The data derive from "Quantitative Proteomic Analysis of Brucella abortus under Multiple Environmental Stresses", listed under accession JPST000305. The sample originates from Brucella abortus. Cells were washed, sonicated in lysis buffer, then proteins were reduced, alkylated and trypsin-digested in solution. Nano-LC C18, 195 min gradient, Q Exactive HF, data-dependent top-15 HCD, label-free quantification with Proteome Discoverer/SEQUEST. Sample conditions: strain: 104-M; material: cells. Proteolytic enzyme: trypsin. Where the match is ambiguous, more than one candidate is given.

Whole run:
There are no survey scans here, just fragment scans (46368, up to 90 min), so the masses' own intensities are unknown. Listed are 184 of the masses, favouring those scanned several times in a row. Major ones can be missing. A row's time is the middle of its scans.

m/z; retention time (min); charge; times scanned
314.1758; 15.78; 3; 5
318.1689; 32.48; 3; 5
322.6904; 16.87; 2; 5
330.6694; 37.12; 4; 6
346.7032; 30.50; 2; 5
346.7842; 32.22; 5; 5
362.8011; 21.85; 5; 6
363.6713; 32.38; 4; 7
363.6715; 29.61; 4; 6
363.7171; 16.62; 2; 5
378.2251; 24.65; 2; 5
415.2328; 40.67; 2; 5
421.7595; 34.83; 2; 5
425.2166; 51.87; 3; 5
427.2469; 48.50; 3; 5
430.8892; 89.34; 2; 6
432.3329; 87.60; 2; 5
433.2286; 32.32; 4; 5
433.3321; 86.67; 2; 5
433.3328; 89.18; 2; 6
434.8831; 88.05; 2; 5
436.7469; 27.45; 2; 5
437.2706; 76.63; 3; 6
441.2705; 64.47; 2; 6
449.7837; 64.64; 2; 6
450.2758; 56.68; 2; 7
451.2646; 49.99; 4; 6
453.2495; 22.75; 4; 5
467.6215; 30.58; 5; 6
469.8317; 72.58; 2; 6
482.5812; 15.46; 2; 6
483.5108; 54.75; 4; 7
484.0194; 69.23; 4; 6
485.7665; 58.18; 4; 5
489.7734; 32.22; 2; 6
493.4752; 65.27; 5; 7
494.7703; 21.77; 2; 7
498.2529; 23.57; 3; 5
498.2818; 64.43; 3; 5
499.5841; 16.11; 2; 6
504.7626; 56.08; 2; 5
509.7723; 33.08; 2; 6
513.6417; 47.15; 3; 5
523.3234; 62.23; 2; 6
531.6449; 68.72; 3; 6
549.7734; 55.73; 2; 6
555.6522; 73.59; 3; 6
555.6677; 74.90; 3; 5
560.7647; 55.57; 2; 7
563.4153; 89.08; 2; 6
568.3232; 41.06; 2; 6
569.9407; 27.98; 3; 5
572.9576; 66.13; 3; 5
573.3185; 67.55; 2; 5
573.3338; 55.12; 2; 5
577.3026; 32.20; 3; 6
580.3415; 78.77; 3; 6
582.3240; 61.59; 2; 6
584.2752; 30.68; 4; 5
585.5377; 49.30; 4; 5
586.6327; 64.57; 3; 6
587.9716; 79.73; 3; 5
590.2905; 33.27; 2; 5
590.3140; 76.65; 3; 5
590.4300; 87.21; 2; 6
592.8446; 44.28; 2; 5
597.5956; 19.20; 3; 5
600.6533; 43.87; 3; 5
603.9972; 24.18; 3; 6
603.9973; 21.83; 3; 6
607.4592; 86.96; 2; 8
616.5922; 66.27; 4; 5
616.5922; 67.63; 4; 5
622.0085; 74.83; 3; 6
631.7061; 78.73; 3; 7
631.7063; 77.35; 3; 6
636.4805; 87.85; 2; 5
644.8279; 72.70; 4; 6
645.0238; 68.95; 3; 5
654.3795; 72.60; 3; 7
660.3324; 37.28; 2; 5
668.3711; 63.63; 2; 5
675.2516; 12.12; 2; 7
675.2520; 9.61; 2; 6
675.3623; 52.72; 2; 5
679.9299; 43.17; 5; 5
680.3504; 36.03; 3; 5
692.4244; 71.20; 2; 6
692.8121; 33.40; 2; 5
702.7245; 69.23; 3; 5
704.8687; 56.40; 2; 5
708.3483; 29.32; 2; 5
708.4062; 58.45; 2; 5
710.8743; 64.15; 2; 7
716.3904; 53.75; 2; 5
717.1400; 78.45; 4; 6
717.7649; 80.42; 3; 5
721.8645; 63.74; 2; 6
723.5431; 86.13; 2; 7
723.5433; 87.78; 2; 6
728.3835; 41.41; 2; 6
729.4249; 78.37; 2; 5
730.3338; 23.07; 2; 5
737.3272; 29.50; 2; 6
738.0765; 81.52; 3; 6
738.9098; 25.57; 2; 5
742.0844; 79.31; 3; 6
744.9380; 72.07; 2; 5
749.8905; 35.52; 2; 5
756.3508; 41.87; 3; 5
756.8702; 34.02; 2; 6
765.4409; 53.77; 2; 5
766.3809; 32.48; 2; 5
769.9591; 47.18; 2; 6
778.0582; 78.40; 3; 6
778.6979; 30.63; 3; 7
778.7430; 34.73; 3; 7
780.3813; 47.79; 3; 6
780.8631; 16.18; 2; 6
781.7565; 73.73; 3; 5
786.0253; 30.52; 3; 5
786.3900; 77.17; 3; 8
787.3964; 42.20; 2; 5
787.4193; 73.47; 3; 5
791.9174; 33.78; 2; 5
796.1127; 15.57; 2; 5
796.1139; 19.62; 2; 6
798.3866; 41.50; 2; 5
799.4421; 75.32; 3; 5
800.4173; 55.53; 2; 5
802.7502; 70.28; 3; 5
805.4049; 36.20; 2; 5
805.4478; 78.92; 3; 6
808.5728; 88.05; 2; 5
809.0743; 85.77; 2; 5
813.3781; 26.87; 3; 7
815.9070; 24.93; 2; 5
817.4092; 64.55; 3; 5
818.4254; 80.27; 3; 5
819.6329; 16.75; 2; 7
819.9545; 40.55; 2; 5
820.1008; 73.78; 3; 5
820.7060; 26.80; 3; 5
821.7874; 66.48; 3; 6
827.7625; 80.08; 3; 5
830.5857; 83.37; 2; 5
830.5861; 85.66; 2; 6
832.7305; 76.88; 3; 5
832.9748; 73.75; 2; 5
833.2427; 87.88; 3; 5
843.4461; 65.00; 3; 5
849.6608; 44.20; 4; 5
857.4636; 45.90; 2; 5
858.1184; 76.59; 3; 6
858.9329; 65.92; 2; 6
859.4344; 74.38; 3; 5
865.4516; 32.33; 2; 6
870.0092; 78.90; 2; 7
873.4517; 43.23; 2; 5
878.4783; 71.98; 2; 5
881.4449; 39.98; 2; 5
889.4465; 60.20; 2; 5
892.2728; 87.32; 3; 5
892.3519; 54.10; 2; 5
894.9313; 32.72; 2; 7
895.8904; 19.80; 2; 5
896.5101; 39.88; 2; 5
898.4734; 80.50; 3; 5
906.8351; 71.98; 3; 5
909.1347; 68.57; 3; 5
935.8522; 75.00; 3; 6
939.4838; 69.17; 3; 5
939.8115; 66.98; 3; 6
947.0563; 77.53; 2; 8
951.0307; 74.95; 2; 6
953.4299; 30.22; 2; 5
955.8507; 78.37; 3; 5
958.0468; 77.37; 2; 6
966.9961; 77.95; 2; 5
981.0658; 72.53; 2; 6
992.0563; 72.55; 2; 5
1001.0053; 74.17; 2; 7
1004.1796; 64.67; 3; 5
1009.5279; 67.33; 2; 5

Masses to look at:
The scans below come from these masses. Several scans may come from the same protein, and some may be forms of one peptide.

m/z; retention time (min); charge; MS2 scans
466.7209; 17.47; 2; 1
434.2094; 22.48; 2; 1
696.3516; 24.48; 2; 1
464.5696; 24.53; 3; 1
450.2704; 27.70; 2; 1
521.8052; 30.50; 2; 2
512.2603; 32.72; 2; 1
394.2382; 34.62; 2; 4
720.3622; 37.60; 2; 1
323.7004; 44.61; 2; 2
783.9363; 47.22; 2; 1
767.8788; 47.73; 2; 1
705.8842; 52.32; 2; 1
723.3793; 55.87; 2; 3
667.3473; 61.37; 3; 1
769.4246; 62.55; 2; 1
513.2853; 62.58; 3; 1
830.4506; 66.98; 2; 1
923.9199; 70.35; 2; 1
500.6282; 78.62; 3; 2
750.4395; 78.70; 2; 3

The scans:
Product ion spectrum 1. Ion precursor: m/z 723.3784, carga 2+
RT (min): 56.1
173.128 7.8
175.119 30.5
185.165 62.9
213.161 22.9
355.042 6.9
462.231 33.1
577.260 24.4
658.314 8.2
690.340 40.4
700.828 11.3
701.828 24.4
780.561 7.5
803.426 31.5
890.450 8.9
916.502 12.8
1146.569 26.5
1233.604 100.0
Likeliest peptide: VISDDLILDASER (0.99)
Source protein: Phosphate-specific transport system accessory protein PhoU (phoU, Q57AC1)
Ion assignments:
ion	m/z
y1	175.119
y4	462.231
y5	577.260
y6	690.340
y7	803.426
y8	916.502
y10	1146.569
y11	1233.604
b2	213.161
a2	185.165

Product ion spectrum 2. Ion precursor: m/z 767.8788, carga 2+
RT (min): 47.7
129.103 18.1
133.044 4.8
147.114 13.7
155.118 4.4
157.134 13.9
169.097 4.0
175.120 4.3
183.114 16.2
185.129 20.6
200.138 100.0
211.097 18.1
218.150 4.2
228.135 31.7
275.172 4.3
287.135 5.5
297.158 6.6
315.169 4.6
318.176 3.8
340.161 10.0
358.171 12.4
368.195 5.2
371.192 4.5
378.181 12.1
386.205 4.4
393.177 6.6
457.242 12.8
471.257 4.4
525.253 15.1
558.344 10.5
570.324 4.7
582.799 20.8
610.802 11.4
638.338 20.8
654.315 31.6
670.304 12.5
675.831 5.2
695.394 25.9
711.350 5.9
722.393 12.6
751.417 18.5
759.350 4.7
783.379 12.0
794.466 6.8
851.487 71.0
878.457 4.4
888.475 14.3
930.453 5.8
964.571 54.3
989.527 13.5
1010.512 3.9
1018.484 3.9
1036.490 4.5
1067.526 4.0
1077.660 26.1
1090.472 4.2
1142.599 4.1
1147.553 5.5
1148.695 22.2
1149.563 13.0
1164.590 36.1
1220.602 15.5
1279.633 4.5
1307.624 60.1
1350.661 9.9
Likeliest peptide: NISAC(cam)THLLFC(cam)AK (0.99)
Source protein: Phosphate-specific transport system accessory protein PhoU (phoU, Q57AC1)
Ion assignments:
ion	m/z
y1	147.114
y2	218.150
y3	378.181
y4	525.253
y5	638.338
y6	751.417
y7	888.475
y8	989.527
y9	1149.563
y10	1220.602
y10++	610.802
y11	1307.624
y11++	654.315
b2	228.135
b3	315.169
b4	386.205
b9	1010.512
y1-H2O	129.103
b3-H2O	297.158
b4-H2O	368.195
a2	200.138
imm(C(cam))	133.044
Likely co-fragmented peptide: VSAQAILGVHAAGIAR (2+), giving y1 175.120, b5 457.242, b6 570.324, y7 695.394, y8 794.466, y9 851.487, y10 964.571, y11 1077.660, y12 1148.695

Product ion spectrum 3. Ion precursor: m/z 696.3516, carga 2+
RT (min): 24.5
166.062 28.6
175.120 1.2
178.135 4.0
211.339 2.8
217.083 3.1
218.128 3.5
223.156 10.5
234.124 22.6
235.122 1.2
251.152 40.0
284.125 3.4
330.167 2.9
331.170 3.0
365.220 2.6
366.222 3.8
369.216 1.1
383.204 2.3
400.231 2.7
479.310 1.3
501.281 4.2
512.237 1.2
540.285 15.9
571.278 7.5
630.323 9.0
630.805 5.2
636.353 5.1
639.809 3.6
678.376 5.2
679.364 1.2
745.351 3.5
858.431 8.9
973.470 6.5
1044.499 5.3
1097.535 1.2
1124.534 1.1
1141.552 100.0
Likeliest peptide: IHPADIDETPQR (0.99)
Source protein: dTTP/UTP pyrophosphatase (BruAb1_0276, Q57FA3)
Ion assignments:
ion	m/z
y1	175.120
y3	400.231
y4	501.281
y5	630.323
y6	745.351
y7	858.431
y8	973.470
y9	1044.499
y10	1141.552
y10++	571.278
y11++	639.809
b2	251.152
y3-NH3	383.204
y10-NH3	1124.534
y11-H2O++	630.805
a2	223.156
internal-PAD	284.125
internal-PADID	512.237

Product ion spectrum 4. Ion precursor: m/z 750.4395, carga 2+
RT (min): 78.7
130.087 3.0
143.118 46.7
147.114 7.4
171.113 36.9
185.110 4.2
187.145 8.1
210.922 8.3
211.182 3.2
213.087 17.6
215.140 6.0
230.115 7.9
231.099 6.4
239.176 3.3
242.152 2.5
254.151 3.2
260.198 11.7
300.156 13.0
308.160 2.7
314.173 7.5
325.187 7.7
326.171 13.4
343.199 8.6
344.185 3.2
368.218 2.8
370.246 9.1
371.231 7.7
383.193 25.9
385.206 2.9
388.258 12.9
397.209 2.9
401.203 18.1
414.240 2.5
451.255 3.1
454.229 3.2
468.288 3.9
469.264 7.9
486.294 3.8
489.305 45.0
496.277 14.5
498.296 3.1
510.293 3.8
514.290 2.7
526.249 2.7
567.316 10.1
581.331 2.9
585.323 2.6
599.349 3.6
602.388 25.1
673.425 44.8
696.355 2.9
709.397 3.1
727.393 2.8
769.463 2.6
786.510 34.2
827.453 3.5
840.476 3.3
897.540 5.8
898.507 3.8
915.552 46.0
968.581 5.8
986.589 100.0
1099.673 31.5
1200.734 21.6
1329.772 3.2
Likeliest peptide: GLETLAELALTQLK (0.99)
Source protein: Phosphate-specific transport system accessory protein PhoU (phoU, Q57AC1)
Ion assignments:
ion	m/z
y1	147.114
y2	260.198
y3	388.258
y4	489.305
y5	602.388
y6	673.425
y7	786.510
y8	915.552
y9	986.589
y10	1099.673
y11	1200.734
y12	1329.772
b2	171.113
b3	300.156
b4	401.203
b5	514.290
b6	585.323
b8	827.453
y1-NH3	130.087
y3-H2O	370.246
y3-NH3	371.231
y8-H2O	897.540
y9-H2O	968.581
b4-H2O	383.193
b5-H2O	496.277
b6-H2O	567.316
b7-H2O	696.355
a2	143.118
a5	486.294
internal-TL-CO	187.145
internal-ET-H2O	213.087
internal-TL	215.140
internal-TQ	230.115
internal-ET	231.099
internal-QL	242.152
internal-LAE	314.173
internal-LTQ-H2O	325.187
internal-LET-H2O	326.171
internal-LTQ	343.199
internal-LET	344.185
internal-AELA	385.206

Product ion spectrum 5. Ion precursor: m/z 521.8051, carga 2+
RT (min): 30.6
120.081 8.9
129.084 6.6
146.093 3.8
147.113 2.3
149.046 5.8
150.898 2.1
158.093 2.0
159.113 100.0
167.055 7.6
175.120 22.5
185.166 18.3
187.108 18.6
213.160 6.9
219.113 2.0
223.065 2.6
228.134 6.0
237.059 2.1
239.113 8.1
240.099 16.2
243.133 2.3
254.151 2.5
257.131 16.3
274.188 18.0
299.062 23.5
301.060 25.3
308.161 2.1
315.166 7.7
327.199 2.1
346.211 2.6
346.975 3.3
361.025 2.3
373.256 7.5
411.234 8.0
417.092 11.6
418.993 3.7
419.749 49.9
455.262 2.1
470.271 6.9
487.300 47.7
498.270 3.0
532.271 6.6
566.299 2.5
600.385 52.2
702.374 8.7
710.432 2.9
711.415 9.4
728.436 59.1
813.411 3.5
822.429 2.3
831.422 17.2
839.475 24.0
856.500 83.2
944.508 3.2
Likeliest peptide: SVQQINVVR (0.99)
Source protein: Phosphate-specific transport system accessory protein PhoU (phoU, Q57AC1)
Ion assignments:
ion	m/z
y1	175.120
y2	274.188
y3	373.256
y4	487.300
y5	600.385
y6	728.436
y7	856.500
b2	187.108
b3	315.166
y1-NH3	158.093
y4-NH3	470.271
y6-NH3	711.415
y7-NH3	839.475
a2	159.113
internal-VQ	228.134
internal-QINV	455.262

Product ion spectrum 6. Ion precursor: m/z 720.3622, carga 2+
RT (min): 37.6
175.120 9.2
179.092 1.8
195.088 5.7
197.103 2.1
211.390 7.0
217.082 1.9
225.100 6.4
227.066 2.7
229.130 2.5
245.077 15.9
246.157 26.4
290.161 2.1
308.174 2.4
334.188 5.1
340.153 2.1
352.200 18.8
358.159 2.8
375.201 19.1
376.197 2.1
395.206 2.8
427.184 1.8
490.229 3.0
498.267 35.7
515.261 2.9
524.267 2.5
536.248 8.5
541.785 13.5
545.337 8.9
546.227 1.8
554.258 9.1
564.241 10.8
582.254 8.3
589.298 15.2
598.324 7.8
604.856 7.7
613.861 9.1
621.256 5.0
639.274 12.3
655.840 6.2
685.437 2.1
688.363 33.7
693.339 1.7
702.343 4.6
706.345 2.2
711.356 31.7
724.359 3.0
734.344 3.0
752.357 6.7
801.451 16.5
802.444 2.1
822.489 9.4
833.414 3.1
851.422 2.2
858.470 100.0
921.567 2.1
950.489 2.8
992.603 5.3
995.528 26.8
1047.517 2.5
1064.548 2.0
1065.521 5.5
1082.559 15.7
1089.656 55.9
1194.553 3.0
Likeliest peptide: EDLSHGIVVDEAR (0.99)
Source protein: Phosphate-specific transport system accessory protein PhoU (phoU, Q57AC1)
Ion assignments:
ion	m/z
y1	175.120
y2	246.157
y3	375.201
y4	490.229
y5	589.298
y6	688.363
y7	801.451
y8	858.470
y9	995.528
y9++	498.267
y10	1082.559
y10++	541.785
y11++	598.324
y12++	655.840
b2	245.077
b3	358.159
b5	582.254
b6	639.274
b7	752.357
b8	851.422
b9	950.489
b10	1065.521
b11	1194.553
y2-NH3	229.130
y10-H2O	1064.548
b2-H2O	227.066
b3-H2O	340.153
b4-H2O	427.184
b5-H2O	564.241
b6-H2O	621.256
b7-H2O	734.344
b8-H2O	833.414
b10-H2O	1047.517
b10-H2O++	524.267
a2	217.082
a5	554.258
a7	724.359
prec-H2O++	711.356
internal-HG	195.088
internal-SH-CO	197.103
internal-SH	225.100
internal-HGI	308.174
internal-LSHG	395.206
Likely co-fragmented peptide: TLHPAVHGGLLAVR (2+), giving b3 352.200, y7 685.437, y8 822.489, y9 921.567, y10 992.603, y11 1089.656

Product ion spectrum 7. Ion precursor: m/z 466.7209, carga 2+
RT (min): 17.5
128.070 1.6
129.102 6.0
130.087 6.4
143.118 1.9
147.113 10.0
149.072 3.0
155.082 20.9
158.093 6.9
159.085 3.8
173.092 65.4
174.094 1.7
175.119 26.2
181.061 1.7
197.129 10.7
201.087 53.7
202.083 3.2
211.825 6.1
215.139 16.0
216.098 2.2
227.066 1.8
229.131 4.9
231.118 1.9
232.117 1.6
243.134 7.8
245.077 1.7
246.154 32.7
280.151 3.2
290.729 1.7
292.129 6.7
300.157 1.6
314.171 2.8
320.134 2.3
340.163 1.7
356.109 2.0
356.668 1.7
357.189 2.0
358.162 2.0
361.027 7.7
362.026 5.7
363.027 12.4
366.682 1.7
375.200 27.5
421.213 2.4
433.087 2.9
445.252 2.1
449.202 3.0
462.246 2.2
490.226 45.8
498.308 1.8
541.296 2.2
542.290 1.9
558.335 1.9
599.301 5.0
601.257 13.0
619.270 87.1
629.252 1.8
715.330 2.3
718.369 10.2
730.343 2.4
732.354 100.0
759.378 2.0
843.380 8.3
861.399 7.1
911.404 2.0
Likeliest peptide: AEIEDEAR (0.99)
Source protein: dTTP/UTP pyrophosphatase (BruAb1_0276, Q57FA3)
Ion assignments:
ion	m/z
y1	175.119
y2	246.154
y3	375.200
y4	490.226
y5	619.270
y6	732.354
y6++	366.682
y7	861.399
b2	201.087
b3	314.171
y1-NH3	158.093
y2-NH3	229.131
y3-H2O	357.189
y5-H2O	601.257
y6-NH3	715.330
y7-H2O	843.380
a2	173.092
internal-EI-CO	215.139
internal-ED-H2O	227.066
internal-EI	243.134
internal-ED	245.077
internal-IED	358.162
a2 13C	174.094

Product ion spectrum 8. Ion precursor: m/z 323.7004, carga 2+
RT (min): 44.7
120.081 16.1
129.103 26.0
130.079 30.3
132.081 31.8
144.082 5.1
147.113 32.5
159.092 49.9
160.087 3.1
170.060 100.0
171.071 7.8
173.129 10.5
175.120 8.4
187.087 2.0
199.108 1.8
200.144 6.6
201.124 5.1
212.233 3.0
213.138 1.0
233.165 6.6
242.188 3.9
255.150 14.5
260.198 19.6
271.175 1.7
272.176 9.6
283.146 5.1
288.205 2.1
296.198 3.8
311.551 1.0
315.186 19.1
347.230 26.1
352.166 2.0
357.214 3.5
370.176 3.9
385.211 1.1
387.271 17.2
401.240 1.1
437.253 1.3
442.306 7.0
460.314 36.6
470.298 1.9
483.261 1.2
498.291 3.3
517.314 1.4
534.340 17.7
Likeliest peptide: no reliable match

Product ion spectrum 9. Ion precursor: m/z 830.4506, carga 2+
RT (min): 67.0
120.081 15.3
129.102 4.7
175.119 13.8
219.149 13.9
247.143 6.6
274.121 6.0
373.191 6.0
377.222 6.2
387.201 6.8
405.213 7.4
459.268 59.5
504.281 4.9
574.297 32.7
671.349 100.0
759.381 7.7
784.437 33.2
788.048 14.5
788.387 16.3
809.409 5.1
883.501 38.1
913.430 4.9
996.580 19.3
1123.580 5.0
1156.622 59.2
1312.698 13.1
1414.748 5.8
Likeliest peptide: VFTGVC(cam)LVLPN(deam)GNLR (0.99)
Source protein: dTTP/UTP pyrophosphatase (BruAb1_0276, Q57FA3)
Ion assignments:
ion	m/z
y1	175.119
y4	459.268
y5	574.297
y6	671.349
y7	784.437
y8	883.501
y9	996.580
y10	1156.622
y12	1312.698
b2	247.143
b4	405.213
b5	504.281
b4-H2O	387.201
b7-H2O	759.381
a2	219.149
internal-C(cam)L	274.121
internal-VC(cam)L	373.191
imm(F)	120.081

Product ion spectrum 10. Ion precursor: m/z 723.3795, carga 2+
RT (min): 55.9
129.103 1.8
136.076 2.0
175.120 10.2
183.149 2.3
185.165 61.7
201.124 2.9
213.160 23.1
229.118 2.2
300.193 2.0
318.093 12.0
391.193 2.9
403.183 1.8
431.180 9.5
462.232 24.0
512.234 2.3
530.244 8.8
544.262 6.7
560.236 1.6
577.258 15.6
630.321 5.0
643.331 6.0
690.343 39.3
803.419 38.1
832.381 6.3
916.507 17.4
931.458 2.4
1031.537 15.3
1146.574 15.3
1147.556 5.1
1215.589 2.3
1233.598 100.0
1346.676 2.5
The same precursor as scan 1 and at about the same time. The peaks in common include that scan's y1, y4, y5, y6, y7, y8, y10 and y11.
Likeliest peptide: VISDDLILDASER (0.99)
Source protein: Phosphate-specific transport system accessory protein PhoU (phoU, Q57AC1)
Ion assignments:
ion	m/z
y1	175.120
y3	391.193
y4	462.232
y5	577.258
y6	690.343
y7	803.419
y8	916.507
y9	1031.537
y10	1146.574
y11	1233.598
y12	1346.676
b2	213.160
b3	300.193
b5	530.244
b6	643.331
y5-NH3	560.236
y11-H2O	1215.589
b5-H2O	512.234
a2	185.165
internal-IS	201.124
internal-DL	229.118
internal-SDD	318.093
internal-ISDD	431.180

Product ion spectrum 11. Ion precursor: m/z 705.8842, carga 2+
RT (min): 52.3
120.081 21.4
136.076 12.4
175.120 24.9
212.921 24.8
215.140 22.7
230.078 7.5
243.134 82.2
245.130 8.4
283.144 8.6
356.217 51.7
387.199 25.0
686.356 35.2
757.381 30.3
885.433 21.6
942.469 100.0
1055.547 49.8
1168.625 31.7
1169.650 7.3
Likeliest peptide: IELLGQAGIEPDR (0.99)
Source protein: dTTP/UTP pyrophosphatase (BruAb1_0276, Q57FA3)
Ion assignments:
ion	m/z
y1	175.120
y3	387.199
y6	686.356
y7	757.381
y8	885.433
y9	942.469
y10	1055.547
y11	1168.625
b2	243.134
b3	356.217
a2	215.140

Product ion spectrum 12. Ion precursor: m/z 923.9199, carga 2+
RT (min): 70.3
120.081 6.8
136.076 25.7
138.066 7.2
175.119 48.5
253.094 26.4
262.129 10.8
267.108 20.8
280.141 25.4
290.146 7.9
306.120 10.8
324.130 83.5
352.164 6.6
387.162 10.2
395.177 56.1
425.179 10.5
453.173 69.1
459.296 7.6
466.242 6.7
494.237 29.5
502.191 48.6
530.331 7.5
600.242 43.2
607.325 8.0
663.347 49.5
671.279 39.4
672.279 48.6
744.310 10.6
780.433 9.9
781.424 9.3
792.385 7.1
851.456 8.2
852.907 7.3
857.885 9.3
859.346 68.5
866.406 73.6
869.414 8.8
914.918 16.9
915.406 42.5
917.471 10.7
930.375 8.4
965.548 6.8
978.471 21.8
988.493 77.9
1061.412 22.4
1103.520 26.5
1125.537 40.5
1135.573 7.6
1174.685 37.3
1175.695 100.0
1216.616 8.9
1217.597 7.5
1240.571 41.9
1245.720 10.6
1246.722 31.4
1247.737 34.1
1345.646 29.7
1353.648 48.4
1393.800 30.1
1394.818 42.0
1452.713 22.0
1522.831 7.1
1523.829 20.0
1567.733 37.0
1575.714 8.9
Likeliest peptide: DRDDEIDAMYTSLFR (0.99)
Source protein: Phosphate-specific transport system accessory protein PhoU (phoU, Q57AC1)
Ion assignments:
ion	m/z
y1	175.119
y8	988.493
y9	1103.520
y10	1216.616
y11	1345.646
y13	1575.714
y14++	866.406
b3	387.162
b4	502.191
b6	744.310
b7	859.346
b8	930.375
b9	1061.412
y14-NH3++	857.885
prec-H2O++	914.918
prec-NH3++	915.406
imm(F)	120.081
imm(Y)	136.076
Likely co-fragmented peptide: AAHDVLDFWEPLYDR (2+), giving b3 280.141, y2 290.146, b5 494.237, b6 607.325, y5 663.347, y6 792.385, b8 869.414, y7 978.471, y8 1125.537, y9 1240.571, y10 1353.648, y11 1452.713

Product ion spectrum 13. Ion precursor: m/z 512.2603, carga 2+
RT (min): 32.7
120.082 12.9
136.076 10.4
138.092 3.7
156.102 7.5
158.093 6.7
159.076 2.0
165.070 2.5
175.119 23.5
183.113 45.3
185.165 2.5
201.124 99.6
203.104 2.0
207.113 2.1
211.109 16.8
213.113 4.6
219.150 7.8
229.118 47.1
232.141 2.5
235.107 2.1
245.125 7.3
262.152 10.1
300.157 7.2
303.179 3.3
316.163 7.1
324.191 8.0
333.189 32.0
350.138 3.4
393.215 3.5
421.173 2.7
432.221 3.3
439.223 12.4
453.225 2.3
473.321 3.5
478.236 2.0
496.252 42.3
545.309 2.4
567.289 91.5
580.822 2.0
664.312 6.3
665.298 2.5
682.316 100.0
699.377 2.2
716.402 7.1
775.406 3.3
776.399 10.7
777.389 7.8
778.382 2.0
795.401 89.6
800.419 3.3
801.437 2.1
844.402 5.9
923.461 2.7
Likeliest peptide: EVLDAYASR (0.99)
Source protein: Phosphate-specific transport system accessory protein PhoU (phoU, Q57AC1)
Ion assignments:
ion	m/z
y1	175.119
y2	262.152
y3	333.189
y4	496.252
y5	567.289
y6	682.316
y7	795.401
b2	229.118
y1-NH3	158.093
y2-NH3	245.125
y3-NH3	316.163
y4-H2O	478.236
y6-H2O	664.312
y7-H2O	777.389
y7-NH3	778.382
b2-H2O	211.109
b3-H2O	324.191
b4-H2O	439.223
a2	201.124
internal-AS	159.076
internal-AY-CO	207.113
internal-AY	235.107
internal-LDA	300.157
internal-DAY	350.138
internal-DAYA	421.173
imm(Y)	136.076

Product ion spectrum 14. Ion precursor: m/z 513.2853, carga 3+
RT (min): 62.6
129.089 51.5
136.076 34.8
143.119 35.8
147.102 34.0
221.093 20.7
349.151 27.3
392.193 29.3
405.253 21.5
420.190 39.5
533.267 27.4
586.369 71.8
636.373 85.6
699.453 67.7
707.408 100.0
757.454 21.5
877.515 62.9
Likeliest peptide: AGGYAIQGLAGSFVVK (0.90)
Source protein: dTTP/UTP pyrophosphatase (BruAb1_0276, Q57FA3)
Ion assignments:
ion	m/z
y6	636.373
y7	707.408
y9	877.515
b4	349.151
b5	420.190
b6	533.267
a5	392.193
internal-GY	221.093
imm(Y)	136.076

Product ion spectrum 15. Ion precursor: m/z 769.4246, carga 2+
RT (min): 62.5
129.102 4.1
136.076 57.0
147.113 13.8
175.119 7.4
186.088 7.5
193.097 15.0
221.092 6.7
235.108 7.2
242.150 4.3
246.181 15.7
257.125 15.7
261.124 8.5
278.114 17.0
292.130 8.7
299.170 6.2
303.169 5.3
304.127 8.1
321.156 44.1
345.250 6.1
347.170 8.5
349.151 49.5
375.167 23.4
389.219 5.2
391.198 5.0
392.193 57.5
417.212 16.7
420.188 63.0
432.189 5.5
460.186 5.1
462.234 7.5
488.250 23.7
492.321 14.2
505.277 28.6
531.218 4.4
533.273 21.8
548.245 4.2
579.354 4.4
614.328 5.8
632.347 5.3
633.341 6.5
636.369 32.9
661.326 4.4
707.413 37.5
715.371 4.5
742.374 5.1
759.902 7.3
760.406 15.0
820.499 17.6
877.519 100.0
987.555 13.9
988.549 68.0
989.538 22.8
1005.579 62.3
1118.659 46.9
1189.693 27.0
Same neutral mass as scan 14, at another charge and at about the same time. Shared peaks include that scan's b4, b5, b6, y6, y7 and y9.
Likeliest peptide: AGGYAIQGLAGSFVVK (0.99)
Source protein: dTTP/UTP pyrophosphatase (BruAb1_0276, Q57FA3)
Ion assignments:
ion	m/z
y1	147.113
y2	246.181
y3	345.250
y4	492.321
y5	579.354
y6	636.369
y7	707.413
y8	820.499
y9	877.519
y10	1005.579
y11	1118.659
y12	1189.693
b3	186.088
b4	349.151
b5	420.188
b6	533.273
b7	661.326
y1-H2O	129.102
y10-H2O	987.555
y10-NH3	988.549
a4	321.156
a5	392.193
a6	505.277
a7	633.341
prec-H2O++	760.406
internal-GY-CO	193.097
internal-GY	221.092
internal-YA	235.108
internal-IQ	242.150
internal-GGY	278.114
internal-GYA	292.130
internal-IQG	299.170
internal-GSFV	391.198
imm(Y)	136.076

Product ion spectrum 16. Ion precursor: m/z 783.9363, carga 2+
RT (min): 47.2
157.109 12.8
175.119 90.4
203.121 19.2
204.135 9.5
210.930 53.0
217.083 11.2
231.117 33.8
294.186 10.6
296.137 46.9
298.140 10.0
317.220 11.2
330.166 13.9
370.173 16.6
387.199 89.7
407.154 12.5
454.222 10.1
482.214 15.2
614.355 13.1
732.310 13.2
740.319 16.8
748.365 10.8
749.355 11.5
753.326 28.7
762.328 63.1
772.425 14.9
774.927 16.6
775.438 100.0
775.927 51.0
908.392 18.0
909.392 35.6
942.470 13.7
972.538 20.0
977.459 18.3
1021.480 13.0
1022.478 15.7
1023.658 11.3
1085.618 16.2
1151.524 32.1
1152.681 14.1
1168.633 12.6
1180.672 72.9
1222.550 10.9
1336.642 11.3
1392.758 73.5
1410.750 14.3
Relative to scan 11, the neutral mass is about 156.10 Da heavier. Shared peaks include scan 11's y1, y3, y9 and y11.
Likeliest peptide: RIELLGQAGIEPDR (0.90)
Source protein: dTTP/UTP pyrophosphatase (BruAb1_0276, Q57FA3)
Ion assignments:
ion	m/z
y1	175.119
y3	387.199
y9	942.470
y11	1168.633
y13	1410.750
b11	1180.672
b13	1392.758
y1-H2O	157.109
y3-NH3	370.173
a11	1152.681
prec-H2O++	774.927

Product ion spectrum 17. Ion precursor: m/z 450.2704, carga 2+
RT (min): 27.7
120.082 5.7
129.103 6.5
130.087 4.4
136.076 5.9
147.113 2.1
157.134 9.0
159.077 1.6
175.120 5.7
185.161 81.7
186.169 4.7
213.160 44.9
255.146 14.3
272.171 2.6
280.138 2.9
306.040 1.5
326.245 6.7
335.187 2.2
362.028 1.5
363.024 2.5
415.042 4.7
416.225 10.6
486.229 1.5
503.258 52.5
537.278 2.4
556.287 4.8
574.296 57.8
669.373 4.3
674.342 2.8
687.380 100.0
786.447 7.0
Likeliest peptide: LVLASGSPR (0.99)
Source protein: dTTP/UTP pyrophosphatase (BruAb1_0276, Q57FA3)
Ion assignments:
ion	m/z
y1	175.120
y2	272.171
y4	416.225
y5	503.258
y6	574.296
y7	687.380
y8	786.447
b2	213.160
b3	326.245
y2-NH3	255.146
y5-NH3	486.229
y6-H2O	556.287
y7-H2O	669.373
y7-H2O++	335.187
internal-AS	159.077

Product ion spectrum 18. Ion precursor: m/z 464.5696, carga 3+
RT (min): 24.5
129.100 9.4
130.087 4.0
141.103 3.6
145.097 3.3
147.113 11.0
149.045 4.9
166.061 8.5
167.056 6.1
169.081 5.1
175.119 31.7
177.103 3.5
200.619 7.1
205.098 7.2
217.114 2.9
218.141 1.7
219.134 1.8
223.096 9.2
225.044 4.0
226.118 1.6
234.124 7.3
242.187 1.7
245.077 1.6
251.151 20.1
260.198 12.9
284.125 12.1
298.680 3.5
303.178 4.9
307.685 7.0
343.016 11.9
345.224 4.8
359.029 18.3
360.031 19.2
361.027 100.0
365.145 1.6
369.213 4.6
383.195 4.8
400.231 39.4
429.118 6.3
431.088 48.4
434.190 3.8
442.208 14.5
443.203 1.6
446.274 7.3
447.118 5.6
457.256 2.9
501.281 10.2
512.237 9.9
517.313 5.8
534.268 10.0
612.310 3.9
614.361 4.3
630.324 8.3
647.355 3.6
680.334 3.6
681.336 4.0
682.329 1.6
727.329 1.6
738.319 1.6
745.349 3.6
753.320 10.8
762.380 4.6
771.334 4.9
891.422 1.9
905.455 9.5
Same neutral mass as scan 3, at another charge and at about the same time. The peaks in common include scan 3's b2, y1, y3, y4, y5 and y6.
Likeliest peptide: IHPADIDETPQR (0.99)
Source protein: dTTP/UTP pyrophosphatase (BruAb1_0276, Q57FA3)
Ion assignments:
ion	m/z
y1	175.119
y2	303.178
y3	400.231
y3++	200.619
y4	501.281
y5	630.324
y6	745.349
b2	251.151
b5	534.268
b6	647.355
b7	762.380
b8	891.422
y5-H2O	612.310
internal-PAD	284.125
internal-PADID	512.237

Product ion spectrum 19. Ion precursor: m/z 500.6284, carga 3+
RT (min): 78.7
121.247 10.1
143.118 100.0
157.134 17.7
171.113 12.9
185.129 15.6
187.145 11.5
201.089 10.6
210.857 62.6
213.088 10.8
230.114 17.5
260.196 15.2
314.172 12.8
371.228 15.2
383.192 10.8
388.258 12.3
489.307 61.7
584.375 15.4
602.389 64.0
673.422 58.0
Same neutral mass as scan 4, in a different charge state and at about the same time. Shared peaks include scan 4's b2, y2, y3, y4, y5 and y6.
Likeliest peptide: GLETLAELALTQLK (0.90)
Source protein: Phosphate-specific transport system accessory protein PhoU (phoU, Q57AC1)
Ion assignments:
ion	m/z
y2	260.196
y3	388.258
y4	489.307
y5	602.389
y6	673.422
b2	171.113
y3-NH3	371.228
y5-H2O	584.375
b4-H2O	383.192
a2	143.118
internal-LA-CO	157.134
internal-LA	185.129
internal-AE	201.089
internal-TQ	230.114
internal-LAE	314.172

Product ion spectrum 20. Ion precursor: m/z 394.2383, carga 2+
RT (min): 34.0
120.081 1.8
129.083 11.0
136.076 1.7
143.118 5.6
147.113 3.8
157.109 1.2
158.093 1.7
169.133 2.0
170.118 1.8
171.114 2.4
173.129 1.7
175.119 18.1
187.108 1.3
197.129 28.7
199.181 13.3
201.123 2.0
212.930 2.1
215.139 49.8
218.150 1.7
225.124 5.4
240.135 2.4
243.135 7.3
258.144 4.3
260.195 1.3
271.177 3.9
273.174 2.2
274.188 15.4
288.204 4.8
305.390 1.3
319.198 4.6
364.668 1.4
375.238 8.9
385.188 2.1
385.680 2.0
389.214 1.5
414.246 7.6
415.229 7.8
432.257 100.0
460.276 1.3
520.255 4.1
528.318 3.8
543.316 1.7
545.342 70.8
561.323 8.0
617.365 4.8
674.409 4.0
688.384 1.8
Likeliest peptide: EIIGSIR (0.99)
Source protein: Phosphate-specific transport system accessory protein PhoU (phoU, Q57AC1)
Ion assignments:
ion	m/z
y1	175.119
y2	288.204
y3	375.238
y4	432.257
y5	545.342
y5++	273.174
b2	243.135
y1-H2O	157.109
y1-NH3	158.093
y2-NH3	271.177
y4-H2O	414.246
y4-NH3	415.229
y5-NH3	528.318
b2-H2O	225.124
a2	215.139
internal-IG-CO	143.118
internal-IG	171.114
internal-SI-CO	173.129
internal-SI	201.123
internal-IGS-H2O	240.135
internal-IGS	258.144

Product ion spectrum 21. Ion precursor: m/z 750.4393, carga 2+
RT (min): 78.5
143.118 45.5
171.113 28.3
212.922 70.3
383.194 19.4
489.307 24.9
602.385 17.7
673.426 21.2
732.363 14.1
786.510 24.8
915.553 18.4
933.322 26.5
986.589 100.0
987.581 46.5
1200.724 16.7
Same precursor as scan 4 and at about the same time. Shared peaks include scan 4's b2, y4, y5, y6, y7, y8, y9 and y11.
Likeliest peptide: GLETLAELALTQLK (0.99)
Source protein: Phosphate-specific transport system accessory protein PhoU (phoU, Q57AC1)
Ion assignments:
ion	m/z
y4	489.307
y5	602.385
y6	673.426
y7	786.510
y8	915.553
y9	986.589
y11	1200.724
b2	171.113
b4-H2O	383.194
a2	143.118

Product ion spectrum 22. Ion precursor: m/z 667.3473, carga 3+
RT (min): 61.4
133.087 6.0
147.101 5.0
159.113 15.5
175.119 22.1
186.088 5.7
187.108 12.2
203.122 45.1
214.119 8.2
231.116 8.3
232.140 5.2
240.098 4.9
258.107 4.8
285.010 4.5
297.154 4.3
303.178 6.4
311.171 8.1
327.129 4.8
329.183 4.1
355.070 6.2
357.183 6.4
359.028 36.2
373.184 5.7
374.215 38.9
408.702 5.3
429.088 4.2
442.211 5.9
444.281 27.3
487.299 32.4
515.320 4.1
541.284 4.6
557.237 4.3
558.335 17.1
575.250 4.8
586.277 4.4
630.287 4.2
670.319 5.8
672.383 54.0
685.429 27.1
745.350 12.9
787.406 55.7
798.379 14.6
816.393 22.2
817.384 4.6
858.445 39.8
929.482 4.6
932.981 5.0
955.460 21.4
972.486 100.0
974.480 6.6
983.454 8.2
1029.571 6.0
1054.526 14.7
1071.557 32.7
Likeliest peptide: MVEQSVAAIVNADNALAQR (0.99)
Source protein: Phosphate-specific transport system accessory protein PhoU (phoU, Q57AC1)
Ion assignments:
ion	m/z
y1	175.119
y2	303.178
y3	374.215
y4	487.299
y5	558.335
y6	672.383
y7	787.406
y8	858.445
y9	972.486
y10	1071.557
b2	231.116
b5	575.250
b7	745.350
b8	816.393
b9	929.482
y9-NH3	955.460
y10-NH3	1054.526
b5-H2O	557.237
b8-H2O	798.379
a2	203.122
internal-SV-CO	159.113
internal-NA	186.088
internal-SV	187.108
internal-VN	214.119
internal-EQ-H2O	240.098
internal-EQ	258.107
internal-SVAA	329.183

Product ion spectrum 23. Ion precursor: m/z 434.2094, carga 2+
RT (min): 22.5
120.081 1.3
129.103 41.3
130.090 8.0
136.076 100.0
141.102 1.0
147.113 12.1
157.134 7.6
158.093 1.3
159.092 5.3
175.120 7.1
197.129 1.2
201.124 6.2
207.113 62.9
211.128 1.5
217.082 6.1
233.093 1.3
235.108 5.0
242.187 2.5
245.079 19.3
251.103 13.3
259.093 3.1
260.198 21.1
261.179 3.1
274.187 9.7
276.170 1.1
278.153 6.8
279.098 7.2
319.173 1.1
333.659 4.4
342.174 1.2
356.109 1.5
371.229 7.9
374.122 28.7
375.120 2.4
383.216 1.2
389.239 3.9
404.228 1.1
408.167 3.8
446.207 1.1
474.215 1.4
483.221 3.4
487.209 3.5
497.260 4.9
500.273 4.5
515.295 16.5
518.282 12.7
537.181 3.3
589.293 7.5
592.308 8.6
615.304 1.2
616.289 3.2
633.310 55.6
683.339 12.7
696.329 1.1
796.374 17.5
Likeliest peptide: AYDEELK (0.99)
Source protein: Phosphate-specific transport system accessory protein PhoU (phoU, Q57AC1)
Ion assignments:
ion	m/z
y1	147.113
y2	260.198
y3	389.239
y4	518.282
y5	633.310
y6	796.374
b2	235.108
y1-H2O	129.103
y2-H2O	242.187
y3-H2O	371.229
y4-H2O	500.273
y5-H2O	615.304
y5-NH3	616.289
a2	207.113
internal-DE-CO	217.082
internal-DE	245.079
internal-YD-CO	251.103
internal-EE	259.093
internal-YD	279.098
internal-DEE-H2O	356.109
internal-DEE	374.122
internal-YDEE	537.181
imm(Y)	136.076

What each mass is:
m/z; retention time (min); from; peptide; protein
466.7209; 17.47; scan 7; AEIEDEAR; BruAb1_0276
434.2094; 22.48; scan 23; AYDEELK; phoU
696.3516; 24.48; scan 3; IHPADIDETPQR; BruAb1_0276
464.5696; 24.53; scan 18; IHPADIDETPQR; BruAb1_0276
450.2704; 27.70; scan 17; LVLASGSPR; BruAb1_0276
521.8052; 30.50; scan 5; SVQQINVVR; phoU
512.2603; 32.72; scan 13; EVLDAYASR; phoU
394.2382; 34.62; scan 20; EIIGSIR; phoU
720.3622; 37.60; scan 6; EDLSHGIVVDEAR; phoU
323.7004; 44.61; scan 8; unassigned; -
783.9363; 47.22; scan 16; RIELLGQAGIEPDR; BruAb1_0276
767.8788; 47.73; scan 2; NISAC(cam)THLLFC(cam)AK; phoU
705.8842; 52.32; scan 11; IELLGQAGIEPDR; BruAb1_0276
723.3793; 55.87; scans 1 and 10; VISDDLILDASER; phoU
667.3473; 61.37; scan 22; MVEQSVAAIVNADNALAQR; phoU
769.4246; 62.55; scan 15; AGGYAIQGLAGSFVVK; BruAb1_0276
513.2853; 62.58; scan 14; AGGYAIQGLAGSFVVK; BruAb1_0276
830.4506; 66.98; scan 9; VFTGVC(cam)LVLPN(deam)GNLR; BruAb1_0276
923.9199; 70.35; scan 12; DRDDEIDAMYTSLFR; phoU
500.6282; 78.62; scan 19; GLETLAELALTQLK; phoU
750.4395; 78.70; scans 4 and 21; GLETLAELALTQLK; phoU

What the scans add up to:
- Scans 1, 2, 4, 5, 6, 10, 12, 13, 19, 20, 21, 22 and 23: 10 peptides of Phosphate-specific transport system accessory protein PhoU (phoU, Q57AC1). These scans cover residues 9-15, 31-62, 84-90, 124-170, 182-194 and 226-238 of its 240 residues.
- Scans 3, 7, 9, 11, 14, 15, 16, 17 and 18: 7 peptides of dTTP/UTP pyrophosphatase (BruAb1_0276, Q57FA3). These scans cover residues 7-41, 92-99, 112-126 and 157-172 of its 208 residues.